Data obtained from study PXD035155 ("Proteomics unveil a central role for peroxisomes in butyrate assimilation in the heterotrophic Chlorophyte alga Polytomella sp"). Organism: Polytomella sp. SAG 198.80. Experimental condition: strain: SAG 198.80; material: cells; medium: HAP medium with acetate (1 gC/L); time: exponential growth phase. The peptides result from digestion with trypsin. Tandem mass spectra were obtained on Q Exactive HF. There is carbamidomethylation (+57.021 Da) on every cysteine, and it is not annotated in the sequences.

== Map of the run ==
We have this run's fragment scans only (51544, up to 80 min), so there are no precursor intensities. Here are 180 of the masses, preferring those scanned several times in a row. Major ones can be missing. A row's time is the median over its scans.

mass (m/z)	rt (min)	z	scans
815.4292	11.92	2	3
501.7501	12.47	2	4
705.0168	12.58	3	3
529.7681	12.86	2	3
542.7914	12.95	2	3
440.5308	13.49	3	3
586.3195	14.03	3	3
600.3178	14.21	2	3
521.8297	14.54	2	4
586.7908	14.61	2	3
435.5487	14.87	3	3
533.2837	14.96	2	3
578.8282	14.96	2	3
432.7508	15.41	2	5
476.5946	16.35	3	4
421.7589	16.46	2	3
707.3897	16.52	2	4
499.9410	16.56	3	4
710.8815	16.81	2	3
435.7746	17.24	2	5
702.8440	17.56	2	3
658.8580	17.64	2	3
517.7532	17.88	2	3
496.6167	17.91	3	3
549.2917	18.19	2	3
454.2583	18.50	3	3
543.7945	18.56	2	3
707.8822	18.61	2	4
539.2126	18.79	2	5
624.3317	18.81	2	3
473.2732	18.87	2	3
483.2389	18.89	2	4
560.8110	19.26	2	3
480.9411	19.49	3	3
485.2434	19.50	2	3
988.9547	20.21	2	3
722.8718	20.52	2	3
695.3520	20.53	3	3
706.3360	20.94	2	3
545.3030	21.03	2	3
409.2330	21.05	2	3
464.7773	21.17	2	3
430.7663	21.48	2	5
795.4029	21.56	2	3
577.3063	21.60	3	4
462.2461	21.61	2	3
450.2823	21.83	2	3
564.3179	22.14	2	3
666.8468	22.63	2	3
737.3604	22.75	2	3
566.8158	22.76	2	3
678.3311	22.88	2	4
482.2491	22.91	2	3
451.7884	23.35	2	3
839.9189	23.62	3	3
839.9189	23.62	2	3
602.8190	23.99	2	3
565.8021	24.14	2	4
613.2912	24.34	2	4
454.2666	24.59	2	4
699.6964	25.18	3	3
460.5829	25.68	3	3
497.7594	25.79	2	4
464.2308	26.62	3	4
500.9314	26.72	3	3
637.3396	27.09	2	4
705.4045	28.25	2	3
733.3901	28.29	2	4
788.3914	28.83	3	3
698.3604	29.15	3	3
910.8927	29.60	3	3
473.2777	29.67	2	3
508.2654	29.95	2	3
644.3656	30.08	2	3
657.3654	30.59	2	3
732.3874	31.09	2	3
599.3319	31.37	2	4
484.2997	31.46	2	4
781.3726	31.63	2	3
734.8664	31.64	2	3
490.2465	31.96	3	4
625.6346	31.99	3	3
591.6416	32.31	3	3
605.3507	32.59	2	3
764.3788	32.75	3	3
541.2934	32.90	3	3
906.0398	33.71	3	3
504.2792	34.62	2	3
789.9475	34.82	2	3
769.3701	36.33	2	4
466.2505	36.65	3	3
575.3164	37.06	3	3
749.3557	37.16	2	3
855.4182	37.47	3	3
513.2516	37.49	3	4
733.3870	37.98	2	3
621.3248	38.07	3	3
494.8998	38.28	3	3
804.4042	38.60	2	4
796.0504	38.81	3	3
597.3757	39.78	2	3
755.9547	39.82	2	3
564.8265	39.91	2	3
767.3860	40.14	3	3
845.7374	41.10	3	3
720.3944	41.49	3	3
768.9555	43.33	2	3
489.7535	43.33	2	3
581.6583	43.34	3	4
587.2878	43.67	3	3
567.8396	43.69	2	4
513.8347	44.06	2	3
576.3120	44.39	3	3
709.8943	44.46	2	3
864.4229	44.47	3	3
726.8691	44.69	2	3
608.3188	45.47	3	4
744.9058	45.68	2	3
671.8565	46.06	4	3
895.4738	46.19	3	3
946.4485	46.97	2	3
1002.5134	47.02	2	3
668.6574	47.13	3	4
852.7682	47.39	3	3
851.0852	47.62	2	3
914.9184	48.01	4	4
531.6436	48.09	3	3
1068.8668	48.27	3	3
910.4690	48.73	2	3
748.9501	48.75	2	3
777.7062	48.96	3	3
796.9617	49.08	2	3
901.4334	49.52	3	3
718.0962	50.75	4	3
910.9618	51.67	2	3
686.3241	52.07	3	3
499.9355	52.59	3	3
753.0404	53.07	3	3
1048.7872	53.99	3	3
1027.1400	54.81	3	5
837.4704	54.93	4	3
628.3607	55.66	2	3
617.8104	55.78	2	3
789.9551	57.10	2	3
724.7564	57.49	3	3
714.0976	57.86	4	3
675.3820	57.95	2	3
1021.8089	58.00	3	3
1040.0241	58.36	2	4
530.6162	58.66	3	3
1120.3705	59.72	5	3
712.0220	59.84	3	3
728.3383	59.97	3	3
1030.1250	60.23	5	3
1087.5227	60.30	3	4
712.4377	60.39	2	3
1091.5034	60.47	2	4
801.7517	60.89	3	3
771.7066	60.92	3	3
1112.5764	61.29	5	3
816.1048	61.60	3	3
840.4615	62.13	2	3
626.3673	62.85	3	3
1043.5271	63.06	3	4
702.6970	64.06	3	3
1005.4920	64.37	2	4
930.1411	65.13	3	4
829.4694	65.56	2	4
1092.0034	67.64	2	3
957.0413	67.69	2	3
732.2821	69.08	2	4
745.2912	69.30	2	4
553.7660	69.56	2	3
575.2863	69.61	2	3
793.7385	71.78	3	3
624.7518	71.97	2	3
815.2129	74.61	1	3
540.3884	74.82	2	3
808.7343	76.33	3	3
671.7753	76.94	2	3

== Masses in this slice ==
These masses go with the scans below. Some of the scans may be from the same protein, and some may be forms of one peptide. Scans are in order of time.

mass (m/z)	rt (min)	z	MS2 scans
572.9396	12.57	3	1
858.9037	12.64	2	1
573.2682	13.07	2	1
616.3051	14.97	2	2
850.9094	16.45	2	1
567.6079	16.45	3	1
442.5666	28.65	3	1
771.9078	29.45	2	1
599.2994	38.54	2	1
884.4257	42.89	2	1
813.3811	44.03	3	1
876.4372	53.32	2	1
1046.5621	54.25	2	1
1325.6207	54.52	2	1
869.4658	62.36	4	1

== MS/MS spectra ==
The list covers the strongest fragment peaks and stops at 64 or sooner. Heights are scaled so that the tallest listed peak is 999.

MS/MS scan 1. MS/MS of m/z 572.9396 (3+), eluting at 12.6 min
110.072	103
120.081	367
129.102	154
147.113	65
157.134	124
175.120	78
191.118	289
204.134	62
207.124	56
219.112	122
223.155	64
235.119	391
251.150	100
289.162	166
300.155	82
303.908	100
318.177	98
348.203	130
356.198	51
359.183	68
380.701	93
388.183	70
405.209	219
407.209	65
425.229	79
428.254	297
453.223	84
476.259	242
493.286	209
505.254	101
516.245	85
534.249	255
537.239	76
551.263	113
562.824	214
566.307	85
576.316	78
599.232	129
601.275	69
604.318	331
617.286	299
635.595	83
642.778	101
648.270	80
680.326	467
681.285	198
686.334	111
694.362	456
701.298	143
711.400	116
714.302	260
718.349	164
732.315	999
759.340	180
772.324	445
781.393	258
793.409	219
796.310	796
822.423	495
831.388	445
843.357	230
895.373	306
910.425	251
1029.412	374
Fragment matches:
147.113,y1 +K
204.134,y2 +G
318.177,y3 +N
405.209,y4 +S
534.249,y5 +E
681.285,y6 +M(+15.99)
796.310,y7 +D
895.373,y8 +V
219.112,b2 +FA
453.223,b4 +PH
566.307,b5 +I
694.362,b6 +Q
822.423,b7 +Q
129.102,y1-H2O
388.183,y4-NH3
516.245,y5-H2O
617.286,y6-CH4SO
732.315,y7-CH4SO
831.388,y8-CH4SO
191.118,a2
425.229,a4
348.203,int. PHI
476.259,int. PHIQ
604.318,int. PHIQQ
110.072,H immonium
120.081,F immonium
Best hit: FAPHIQQVDM(+15.99)ESNGK
Certainty: very high, 99%

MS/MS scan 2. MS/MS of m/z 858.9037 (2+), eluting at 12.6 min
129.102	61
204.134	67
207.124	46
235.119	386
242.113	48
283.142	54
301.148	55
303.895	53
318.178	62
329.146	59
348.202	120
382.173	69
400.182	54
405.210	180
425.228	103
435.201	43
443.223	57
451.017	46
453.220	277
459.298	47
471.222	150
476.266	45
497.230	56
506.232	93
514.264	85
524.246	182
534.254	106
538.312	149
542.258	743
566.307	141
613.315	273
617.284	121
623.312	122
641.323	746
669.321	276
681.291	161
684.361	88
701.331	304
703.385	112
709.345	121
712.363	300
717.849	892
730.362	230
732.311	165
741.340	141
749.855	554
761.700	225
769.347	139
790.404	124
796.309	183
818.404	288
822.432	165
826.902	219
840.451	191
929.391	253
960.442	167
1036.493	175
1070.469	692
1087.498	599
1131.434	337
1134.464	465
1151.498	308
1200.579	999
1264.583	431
The same neutral mass as scan 1, in a different charge state and at about the same time. Shared peaks include that scan's b5, b7, y2, y3, y4, y5, y6 and y7.
Fragment matches:
204.134,y2 +GK
318.178,y3 +N
405.210,y4 +S
534.254,y5 +E
681.291,y6 +M(+15.99)
796.309,y7 +D
1151.498,y10 +QQV
1264.583,y11 +I
701.331,y12^2 +H
749.855,y13^2 +P
453.220,b4
566.307,b5 +I
822.432,b7 +QQ
129.102,y1-H2O
301.148,y3-NH3
1087.498,y10-CH4SO
1134.464,y10-NH3
717.849,y13-CH4SO^2
741.340,y13-NH3^2
425.228,a4
538.312,a5
826.902,parent-CH4SO^2
348.202,int. PHI
471.222,int. QQVD
476.266,int. PHIQ
Best hit: FAPHIQQVDM(+15.99)ESNGK
Certainty: very high, 99%

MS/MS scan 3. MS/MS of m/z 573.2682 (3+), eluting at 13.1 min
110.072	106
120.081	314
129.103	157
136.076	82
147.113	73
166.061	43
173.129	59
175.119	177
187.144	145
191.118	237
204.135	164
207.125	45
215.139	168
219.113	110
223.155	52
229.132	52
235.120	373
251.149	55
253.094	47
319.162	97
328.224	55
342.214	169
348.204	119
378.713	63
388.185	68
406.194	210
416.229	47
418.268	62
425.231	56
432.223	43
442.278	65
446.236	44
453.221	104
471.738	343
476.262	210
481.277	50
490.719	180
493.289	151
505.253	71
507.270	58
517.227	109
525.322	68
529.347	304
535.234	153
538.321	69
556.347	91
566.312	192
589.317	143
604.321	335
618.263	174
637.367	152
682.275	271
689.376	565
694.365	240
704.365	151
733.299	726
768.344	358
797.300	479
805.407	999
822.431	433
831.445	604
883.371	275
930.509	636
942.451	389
Compared with scan 1, the neutral mass is about 0.99 Da heavier. Recurring here: scan 1's b2, b4, b5, b6, b7, y1 and y2. Moved by the same mass: that scan's y3 to 319.162, y4 to 406.194, y5 to 535.234, y6 to 682.275, y7 to 797.300.
Fragment matches:
147.113,y1 +K
204.135,y2 +G
319.162,y3 +N(+0.98)
406.194,y4 +S
535.234,y5 +E
682.275,y6 +M(+15.99)
797.300,y7 +D
219.113,b2 +FA
453.221,b4 +PH
566.312,b5 +I
694.365,b6 +Q
822.431,b7 +Q
129.103,y1-H2O
388.185,y4-H2O
517.227,y5-H2O
733.299,y7-CH4SO
805.407,b7-NH3
191.118,a2
425.231,a4
348.204,int. PHI
476.262,int. PHIQ
507.270,int. HIQQ
604.321,int. PHIQQ
110.072,H immonium
120.081,F immonium
Best hit: FAPHIQQVDM(+15.99)ESN(+0.98)GK
Certainty: very high, 99%

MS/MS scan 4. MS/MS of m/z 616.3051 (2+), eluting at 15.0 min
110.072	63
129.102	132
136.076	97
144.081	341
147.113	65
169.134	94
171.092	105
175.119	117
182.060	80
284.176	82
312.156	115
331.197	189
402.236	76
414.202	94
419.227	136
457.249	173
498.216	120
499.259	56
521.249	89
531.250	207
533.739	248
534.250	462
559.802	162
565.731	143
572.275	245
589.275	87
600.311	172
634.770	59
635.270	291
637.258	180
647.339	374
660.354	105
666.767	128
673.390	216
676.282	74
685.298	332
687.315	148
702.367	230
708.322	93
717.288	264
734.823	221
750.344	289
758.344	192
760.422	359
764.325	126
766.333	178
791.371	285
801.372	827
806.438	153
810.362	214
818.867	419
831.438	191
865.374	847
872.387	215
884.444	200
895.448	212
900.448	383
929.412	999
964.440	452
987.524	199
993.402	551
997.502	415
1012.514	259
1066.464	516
Fragment matches:
175.119,y1 +R
637.258,y5
750.344,y6 +I
865.374,y7 +D
964.440,y8 +V
531.250,y9^2 +P
801.372,y7-CH4SO
900.448,y8-CH4SO
Best hit: VAPVDIEEGM(+15.99)R
Certainty: high, 90%
Probably mixed in: KVTVTKDDSIILDGAGSK [z=3] - y1 147.113, y5 419.227, y6 534.250, y7 647.339, y8 760.422

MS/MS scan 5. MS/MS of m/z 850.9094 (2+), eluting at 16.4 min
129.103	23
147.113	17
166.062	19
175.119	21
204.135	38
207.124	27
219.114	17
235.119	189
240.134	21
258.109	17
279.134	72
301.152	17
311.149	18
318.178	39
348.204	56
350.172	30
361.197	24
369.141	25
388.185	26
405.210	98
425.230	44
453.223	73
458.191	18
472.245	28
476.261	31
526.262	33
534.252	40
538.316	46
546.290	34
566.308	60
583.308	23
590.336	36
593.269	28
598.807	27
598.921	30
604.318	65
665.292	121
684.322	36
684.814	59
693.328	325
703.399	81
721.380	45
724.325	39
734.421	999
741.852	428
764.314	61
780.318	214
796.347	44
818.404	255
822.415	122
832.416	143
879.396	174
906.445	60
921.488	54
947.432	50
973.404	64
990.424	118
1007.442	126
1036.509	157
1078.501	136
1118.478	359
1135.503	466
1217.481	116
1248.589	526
Relative to scan 2, this peptide measures about 15.99 Da lighter. Shared peaks include that scan's b4, b5, b7, y2, y3, y4 and y5. Moved by the same mass, divided by the ion's charge: scan 2's y6 to 665.292, y7 to 780.318, y10 to 1135.503, y11 to 1248.589, y12^2 to 693.328.
Fragment matches:
147.113,y1 +K
204.135,y2 +G
318.178,y3 +N
405.210,y4 +S
534.252,y5 +E
665.292,y6 +M
780.318,y7 +D
879.396,y8 +V
1007.442,y9 +Q
1135.503,y10 +Q
1248.589,y11 +I
693.328,y12^2 +H
741.852,y13^2 +P
219.114,b2 +FA
453.223,b4 +PH
566.308,b5 +I
822.415,b7 +QQ
921.488,b8 +V
1036.509,b9 +D
129.103,y1-H2O
301.152,y3-NH3
388.185,y4-NH3
990.424,y9-NH3
1118.478,y10-NH3
684.322,y12-H2O^2
684.814,y12-NH3^2
425.230,a4
538.316,a5
207.124,int. PH-CO
235.119,int. PH
348.204,int. PHI
476.261,int. PHIQ
604.318,int. PHIQQ
Best hit: FAPHIQQVDMESNGK
Certainty: very high, 99%

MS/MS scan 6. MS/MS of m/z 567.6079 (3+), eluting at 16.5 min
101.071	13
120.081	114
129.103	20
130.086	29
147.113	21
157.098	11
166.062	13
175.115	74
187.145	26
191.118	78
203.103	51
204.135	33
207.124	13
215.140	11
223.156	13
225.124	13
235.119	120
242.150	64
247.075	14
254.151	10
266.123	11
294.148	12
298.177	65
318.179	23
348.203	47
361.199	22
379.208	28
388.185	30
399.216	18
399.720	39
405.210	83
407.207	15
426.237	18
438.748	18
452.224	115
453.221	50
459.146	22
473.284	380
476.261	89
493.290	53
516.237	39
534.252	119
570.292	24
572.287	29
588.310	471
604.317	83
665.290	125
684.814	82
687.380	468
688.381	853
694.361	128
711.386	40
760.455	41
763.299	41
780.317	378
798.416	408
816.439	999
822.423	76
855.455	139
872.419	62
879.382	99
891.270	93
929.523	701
Same neutral mass as scan 5, at another charge and at about the same time. The peaks in common include scan 5's y1, y2, y3, y4, y5, y6, y7 and y8.
Fragment matches:
147.113,y1 +K
204.135,y2 +G
318.179,y3 +N
405.210,y4 +S
534.252,y5 +E
665.290,y6 +M
780.317,y7 +D
879.382,y8 +V
453.221,b4
694.361,b6 +IQ
822.423,b7 +Q
129.103,y1-H2O
130.086,y1-NH3
388.185,y4-NH3
516.237,y5-H2O
763.299,y7-NH3
684.814,y12-NH3^2
191.118,a2
348.203,int. PHI
379.208,int. HIQ
476.261,int. PHIQ
604.317,int. PHIQQ
101.071,Q immonium
120.081,F immonium
Best hit: FAPHIQQVDMESNGK
Certainty: very high, 99%

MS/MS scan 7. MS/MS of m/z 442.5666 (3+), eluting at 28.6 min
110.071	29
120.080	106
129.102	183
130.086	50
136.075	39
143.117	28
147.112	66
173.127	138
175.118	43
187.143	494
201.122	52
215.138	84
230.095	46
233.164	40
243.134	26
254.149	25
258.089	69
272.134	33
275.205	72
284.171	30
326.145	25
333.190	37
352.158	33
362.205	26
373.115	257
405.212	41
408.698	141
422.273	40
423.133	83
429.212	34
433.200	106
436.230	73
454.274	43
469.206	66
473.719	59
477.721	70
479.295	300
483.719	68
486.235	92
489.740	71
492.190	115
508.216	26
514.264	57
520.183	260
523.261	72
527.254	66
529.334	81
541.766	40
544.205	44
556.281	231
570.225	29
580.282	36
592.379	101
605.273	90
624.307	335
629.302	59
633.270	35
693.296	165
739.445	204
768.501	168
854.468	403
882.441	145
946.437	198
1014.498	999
Fragment matches:
147.112,y1 +K
275.205,y2 +K
422.273,y3 +F
479.295,y4 +G
592.379,y5 +I
739.445,y6 +F
854.468,y7 +D
1014.498,y8 +C
556.281,y9^2 +P
215.138,b2 +TI
129.102,y1-H2O
130.086,y1-NH3
187.143,a2
230.095,int. PC-CO
258.089,int. PC
333.190,int. GFK
373.115,int. PCD
423.133,int. CDF
520.183,int. PCDF
633.270,int. PCDFI
120.080,F immonium
Best hit: TIPCDFIGFKK
Certainty: very high, 99%

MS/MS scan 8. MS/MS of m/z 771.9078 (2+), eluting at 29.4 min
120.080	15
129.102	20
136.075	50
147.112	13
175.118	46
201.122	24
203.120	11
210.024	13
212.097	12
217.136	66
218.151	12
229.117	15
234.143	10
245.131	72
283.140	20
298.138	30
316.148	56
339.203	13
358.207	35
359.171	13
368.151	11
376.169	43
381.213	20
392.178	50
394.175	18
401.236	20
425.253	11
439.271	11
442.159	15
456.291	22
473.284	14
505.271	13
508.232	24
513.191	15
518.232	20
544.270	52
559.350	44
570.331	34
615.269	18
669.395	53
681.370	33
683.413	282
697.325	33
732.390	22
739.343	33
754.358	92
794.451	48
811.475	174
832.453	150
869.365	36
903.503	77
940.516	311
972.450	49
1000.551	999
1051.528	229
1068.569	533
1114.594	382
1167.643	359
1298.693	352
Fragment matches:
175.118,y1 +R
473.284,y4 +QVA
683.413,y6 +PL
811.475,y7 +Q
940.516,y8 +E
1068.569,y9 +Q
1167.643,y10 +V
1298.693,y11 +M
245.131,b2 +MI
376.169,b3 +M
794.451,y7-NH3
217.136,a2
339.203,int. QPL
359.171,int. MVQ
Best hit: MIMVQEQPLQVAR
Certainty: very high, 99%

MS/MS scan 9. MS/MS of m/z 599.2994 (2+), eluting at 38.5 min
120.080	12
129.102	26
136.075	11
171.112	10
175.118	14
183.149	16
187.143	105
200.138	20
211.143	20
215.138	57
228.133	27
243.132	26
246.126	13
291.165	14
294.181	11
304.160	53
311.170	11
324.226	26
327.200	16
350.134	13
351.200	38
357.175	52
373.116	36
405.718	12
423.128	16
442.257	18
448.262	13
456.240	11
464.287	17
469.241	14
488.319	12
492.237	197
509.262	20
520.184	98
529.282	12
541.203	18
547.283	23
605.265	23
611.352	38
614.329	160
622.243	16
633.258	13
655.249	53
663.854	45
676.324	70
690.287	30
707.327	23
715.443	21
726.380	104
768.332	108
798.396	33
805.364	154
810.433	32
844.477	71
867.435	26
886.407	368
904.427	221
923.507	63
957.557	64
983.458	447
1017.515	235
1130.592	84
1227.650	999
Relative to scan 7, the neutral mass is about 128.09 Da lighter. Recurring here: that scan's b2. Moved by the same mass: scan 7's y3 to 294.181 (y2 here), y4 to 351.200 (y3 here), y5 to 464.287 (y4 here), y6 to 611.352 (y5 here), y7 to 726.380 (y6 here).
Fragment matches:
294.181,y2 +FK
351.200,y3 +G
464.287,y4 +I
611.352,y5 +F
726.380,y6 +D
886.407,y7 +C
983.458,y8 +P
492.237,y8^2
215.138,b2 +TI
904.427,b8
129.102,y1-H2O
187.143,a2
373.116,int. PCD
423.128,int. CDF
520.184,int. PCDF
690.287,int. PCDFIG
120.080,F immonium
Best hit: TIPCDFIGFK
Certainty: very high, 99%
Probably mixed in: LENLVPLLVEEKDER [z=3] - y1 175.118, b2 243.132, y2 304.160, b3 357.175, y4 547.283, y5 676.324, y6 805.364, y8 1017.515, y10 1227.650

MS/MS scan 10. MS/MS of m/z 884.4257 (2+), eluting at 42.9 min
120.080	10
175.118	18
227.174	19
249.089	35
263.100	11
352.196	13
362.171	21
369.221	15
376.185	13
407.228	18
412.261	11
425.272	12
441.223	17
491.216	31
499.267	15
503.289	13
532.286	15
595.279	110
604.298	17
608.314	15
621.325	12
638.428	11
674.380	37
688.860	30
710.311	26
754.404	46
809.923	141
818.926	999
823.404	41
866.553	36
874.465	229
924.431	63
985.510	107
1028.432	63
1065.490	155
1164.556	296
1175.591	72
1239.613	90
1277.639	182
Fragment matches:
175.118,y1 +R
595.279,y5
710.311,y6 +D
1065.490,y9 +NQL
1164.556,y10 +V
1277.639,y11 +I
249.089,b2 +TM(+15.99)
362.171,b3 +L
491.216,b4 +E
604.298,b5 +I
120.080,F immonium
Best hit: TM(+15.99)LEIVNQLDGFESR
Certainty: very high, 99%

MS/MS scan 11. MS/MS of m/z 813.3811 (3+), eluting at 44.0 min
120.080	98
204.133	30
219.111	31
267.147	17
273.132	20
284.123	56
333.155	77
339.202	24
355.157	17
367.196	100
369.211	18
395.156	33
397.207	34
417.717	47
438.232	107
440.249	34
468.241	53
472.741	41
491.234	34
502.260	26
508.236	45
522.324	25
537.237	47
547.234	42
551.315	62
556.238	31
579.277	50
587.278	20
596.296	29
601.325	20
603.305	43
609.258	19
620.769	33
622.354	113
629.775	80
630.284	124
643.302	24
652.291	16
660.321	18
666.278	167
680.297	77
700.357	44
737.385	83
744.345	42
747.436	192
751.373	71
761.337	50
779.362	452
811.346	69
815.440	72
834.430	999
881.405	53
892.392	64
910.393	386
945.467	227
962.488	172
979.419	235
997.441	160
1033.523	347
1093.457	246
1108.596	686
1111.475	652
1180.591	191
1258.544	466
Fragment matches:
204.133,y2 +GK
367.196,y3 +Y
438.232,y4 +A
551.315,y5 +L
622.354,y6 +A
737.385,y7 +D
834.430,y8 +P
417.717,y8^2
962.488,y9 +Q
1033.523,y10 +A
1180.591,y11 +F
537.237,b5
666.278,b6 +E
779.362,b7 +L
997.441,b9 +MS
1111.475,b10 +N
556.238,b10^2
1258.544,b11 +F
629.775,b11^2
945.467,y9-NH3
472.741,y9-H2O^2
892.392,b8-H2O
979.419,b9-H2O
1093.457,b10-H2O
547.234,b10-H2O^2
620.769,b11-H2O^2
751.373,a7
219.111,int. FA
284.123,int. PDA
397.207,int. PDAL
468.241,int. PDALA
120.080,F immonium
Best hit: VANHDELMSNFFAQPDALAYGK
Certainty: very high, 99%

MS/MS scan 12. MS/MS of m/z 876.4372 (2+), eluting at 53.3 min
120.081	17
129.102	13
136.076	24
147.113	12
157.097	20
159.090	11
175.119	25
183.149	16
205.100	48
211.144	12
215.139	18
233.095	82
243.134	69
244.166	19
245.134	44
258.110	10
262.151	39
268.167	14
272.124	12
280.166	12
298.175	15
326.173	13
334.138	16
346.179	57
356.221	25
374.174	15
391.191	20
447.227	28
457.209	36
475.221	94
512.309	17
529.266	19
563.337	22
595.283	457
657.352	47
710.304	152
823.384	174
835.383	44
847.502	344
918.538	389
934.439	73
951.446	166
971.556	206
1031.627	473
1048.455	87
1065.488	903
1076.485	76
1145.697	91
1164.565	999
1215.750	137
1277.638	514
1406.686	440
Relative to scan 10, the neutral mass is about 15.98 Da lighter. Shared peaks include scan 10's y1, y5, y6, y9, y10 and y11.
Fragment matches:
175.119,y1 +R
262.151,y2 +S
391.191,y3 +E
595.283,y5 +GF
710.304,y6 +D
823.384,y7 +L
951.446,y8 +Q
1065.488,y9 +N
1164.565,y10 +V
1277.638,y11 +I
1406.686,y12 +E
233.095,b2 +TM
346.179,b3 +L
475.221,b4 +E
934.439,y8-NH3
1048.455,y9-NH3
457.209,b4-H2O
205.100,a2
447.227,a4
215.139,int. LE-CO
243.134,int. LE
334.138,int. GFE
374.174,int. MLE
120.081,F immonium
Best hit: TMLEIVNQLDGFESR
Certainty: very high, 99%
Probably mixed in: TTFGEALLAPTVIYVR [z=2] - y7 847.502, y8 918.538, y9 1031.627, y11 1215.750

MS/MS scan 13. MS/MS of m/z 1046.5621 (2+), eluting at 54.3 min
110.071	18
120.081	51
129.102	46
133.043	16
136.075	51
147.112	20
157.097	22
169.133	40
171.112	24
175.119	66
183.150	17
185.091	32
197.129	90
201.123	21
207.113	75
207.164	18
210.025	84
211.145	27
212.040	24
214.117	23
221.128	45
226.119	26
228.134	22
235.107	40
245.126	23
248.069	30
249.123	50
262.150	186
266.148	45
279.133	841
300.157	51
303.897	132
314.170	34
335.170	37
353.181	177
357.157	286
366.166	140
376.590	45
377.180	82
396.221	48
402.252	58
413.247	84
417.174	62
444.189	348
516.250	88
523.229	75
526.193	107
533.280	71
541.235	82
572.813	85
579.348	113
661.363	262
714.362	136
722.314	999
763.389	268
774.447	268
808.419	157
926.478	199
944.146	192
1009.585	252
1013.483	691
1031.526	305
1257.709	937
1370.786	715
Fragment matches:
279.133,y2 +PY
366.166,y3 +S
526.193,y4 +C
722.314,y6 +PV
249.123,b2 +TF
533.280,b5 +LGN
661.363,b6 +K
572.813,b11^2
1257.709,b12 +L
1370.786,b13 +L
516.250,b5-NH3
221.128,a2
157.097,int. PS-CO
169.133,int. PV-CO
171.112,int. LG
183.150,int. LP-CO
185.091,int. PS
197.129,int. PV
201.123,int. SL
211.145,int. LP
248.069,int. CS
357.157,int. PVC
413.247,int. LGNK
444.189,int. PVCS
120.081,F immonium
133.043,C(cam) immonium
136.075,Y immonium
Best hit: TFLGNKPSVSLLLPVCSPY
Certainty: very high, 99%

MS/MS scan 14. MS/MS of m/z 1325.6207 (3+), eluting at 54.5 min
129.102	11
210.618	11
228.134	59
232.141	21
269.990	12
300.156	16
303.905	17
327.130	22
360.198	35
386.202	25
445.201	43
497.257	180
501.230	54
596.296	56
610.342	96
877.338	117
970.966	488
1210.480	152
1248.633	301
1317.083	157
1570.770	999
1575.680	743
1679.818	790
Fragment matches:
232.141,y2 +GR
360.198,y3 +Q
497.257,y4 +H
610.342,y5 +I
1248.633,y10
1570.770,y13 +GQH
970.966,y17^2
1575.680,y28^2
228.134,b3 +GVA
596.296,b7-H2O
129.102,a2
300.156,int. AID
Best hit: GVAIDGTPLPFEAGEMDFGEPGTN(+0.98)GQHSFYQLIHQGR picked at isotope +1
Certainty: high, 90%

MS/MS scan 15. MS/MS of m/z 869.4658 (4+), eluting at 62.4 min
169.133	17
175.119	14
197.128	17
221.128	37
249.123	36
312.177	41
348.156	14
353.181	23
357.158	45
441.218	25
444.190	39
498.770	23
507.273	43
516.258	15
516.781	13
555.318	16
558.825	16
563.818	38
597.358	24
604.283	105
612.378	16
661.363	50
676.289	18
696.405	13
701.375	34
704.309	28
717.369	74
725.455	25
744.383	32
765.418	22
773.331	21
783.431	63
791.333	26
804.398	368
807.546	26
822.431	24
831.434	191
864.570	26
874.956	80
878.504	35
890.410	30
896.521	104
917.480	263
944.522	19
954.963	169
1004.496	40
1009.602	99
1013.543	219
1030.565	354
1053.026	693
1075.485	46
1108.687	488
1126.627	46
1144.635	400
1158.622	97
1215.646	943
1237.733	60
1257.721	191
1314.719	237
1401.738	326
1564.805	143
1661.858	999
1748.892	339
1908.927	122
Against scan 13, the neutral mass is about 1382.72 Da heavier. Shared peaks include that scan's b2, b6 and b12. Moved by the same mass: scan 13's y2 to 1661.858 (y14 here), y3 to 1748.892 (y15 here), y4 to 1908.927 (y16 here).
Fragment matches:
175.119,y1 +R
312.177,y2 +H
441.218,y3 +E
604.283,y4 +Y
717.369,y5 +L
804.398,y6 +S
917.480,y7 +L
1030.565,y8 +L
1158.622,y9 +Q
1215.646,y10 +G
1314.719,y11 +V
1401.738,y12 +S
701.375,y12^2
1564.805,y13 +Y
1661.858,y14 +P
831.434,y14^2
1748.892,y15 +S
874.956,y15^2
1908.927,y16 +C
954.963,y16^2
1004.496,y17^2 +V
1053.026,y18^2 +P
249.123,b2 +TF
661.363,b6
944.522,b9 +PSV
1144.635,b11 +SL
1257.721,b12 +L
822.431,y14-H2O^2
1013.543,b10-H2O
507.273,b10-H2O^2
1126.627,b11-H2O
563.818,b11-H2O^2
221.128,a2
169.133,int. PV-CO
197.128,int. PV
348.156,int. SPY
357.158,int. PVC
444.190,int. PVCS
597.358,int. PSVSLL
704.309,int. PVCSPY
Best hit: TFLGNKPSVSLLLPVCSPYSVGQLLSLYEHR
Certainty: very high, 99%

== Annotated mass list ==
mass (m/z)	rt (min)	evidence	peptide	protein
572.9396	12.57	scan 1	FAPHIQQVDM(+15.99)ESNGK	Glucose-6-phosphate isomerase (A0A7S0V6I9)
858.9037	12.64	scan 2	FAPHIQQVDM(+15.99)ESNGK	Glucose-6-phosphate isomerase (A0A7S0V6I9)
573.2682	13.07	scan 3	FAPHIQQVDM(+15.99)ESN(+0.98)GK	Glucose-6-phosphate isomerase (A0A7S0V6I9)
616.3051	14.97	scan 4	VAPVDIEEGM(+15.99)R	AAA+ ATPase domain-containing protein (A0A7S0YRT6)
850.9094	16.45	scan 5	FAPHIQQVDMESNGK	Glucose-6-phosphate isomerase (A0A7S0V6I9)
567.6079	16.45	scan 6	FAPHIQQVDMESNGK	Glucose-6-phosphate isomerase (A0A7S0V6I9)
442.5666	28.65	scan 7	TIPCDFIGFKK	Glucose-6-phosphate isomerase (A0A7S0V6I9)
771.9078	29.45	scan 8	MIMVQEQPLQVAR	AAA+ ATPase domain-containing protein (A0A7S0YRT6)
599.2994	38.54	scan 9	TIPCDFIGFK	Glucose-6-phosphate isomerase (A0A7S0V6I9)
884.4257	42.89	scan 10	TM(+15.99)LEIVNQLDGFESR	AAA+ ATPase domain-containing protein (A0A7S0YRT6)
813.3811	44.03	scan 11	VANHDELMSNFFAQPDALAYGK	Glucose-6-phosphate isomerase (A0A7S0V6I9)
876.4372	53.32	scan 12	TMLEIVNQLDGFESR	AAA+ ATPase domain-containing protein (A0A7S0YRT6)
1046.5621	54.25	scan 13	TFLGNKPSVSLLLPVCSPY	Glucose-6-phosphate isomerase (A0A7S0V6I9)
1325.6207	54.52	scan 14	GVAIDGTPLPFEAGEMDFGEPGTN(+0.98)GQHSFYQLIHQGR picked at isotope +1	Glucose-6-phosphate isomerase (A0A7S0V6I9)
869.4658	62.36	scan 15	TFLGNKPSVSLLLPVCSPYSVGQLLSLYEHR	Glucose-6-phosphate isomerase (A0A7S0V6I9)

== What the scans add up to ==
- Scans 1, 2, 3, 5, 6, 7, 9, 11, 13, 14 and 15: 7 peptides of Glucose-6-phosphate isomerase (PPAR00522_LOCUS15569, A0A7S0V6I9, Polytomella parva). These scans cover residues 414-476, 488-509 and 528-558 of its 637 residues.
- Scans 4, 8, 10 and 12: 3 peptides of AAA+ ATPase domain-containing protein (PPAR00522_LOCUS17297, A0A7S0YRT6, Polytomella parva). These scans cover residues 76-88, 120-130 and 289-303 of its 424 residues.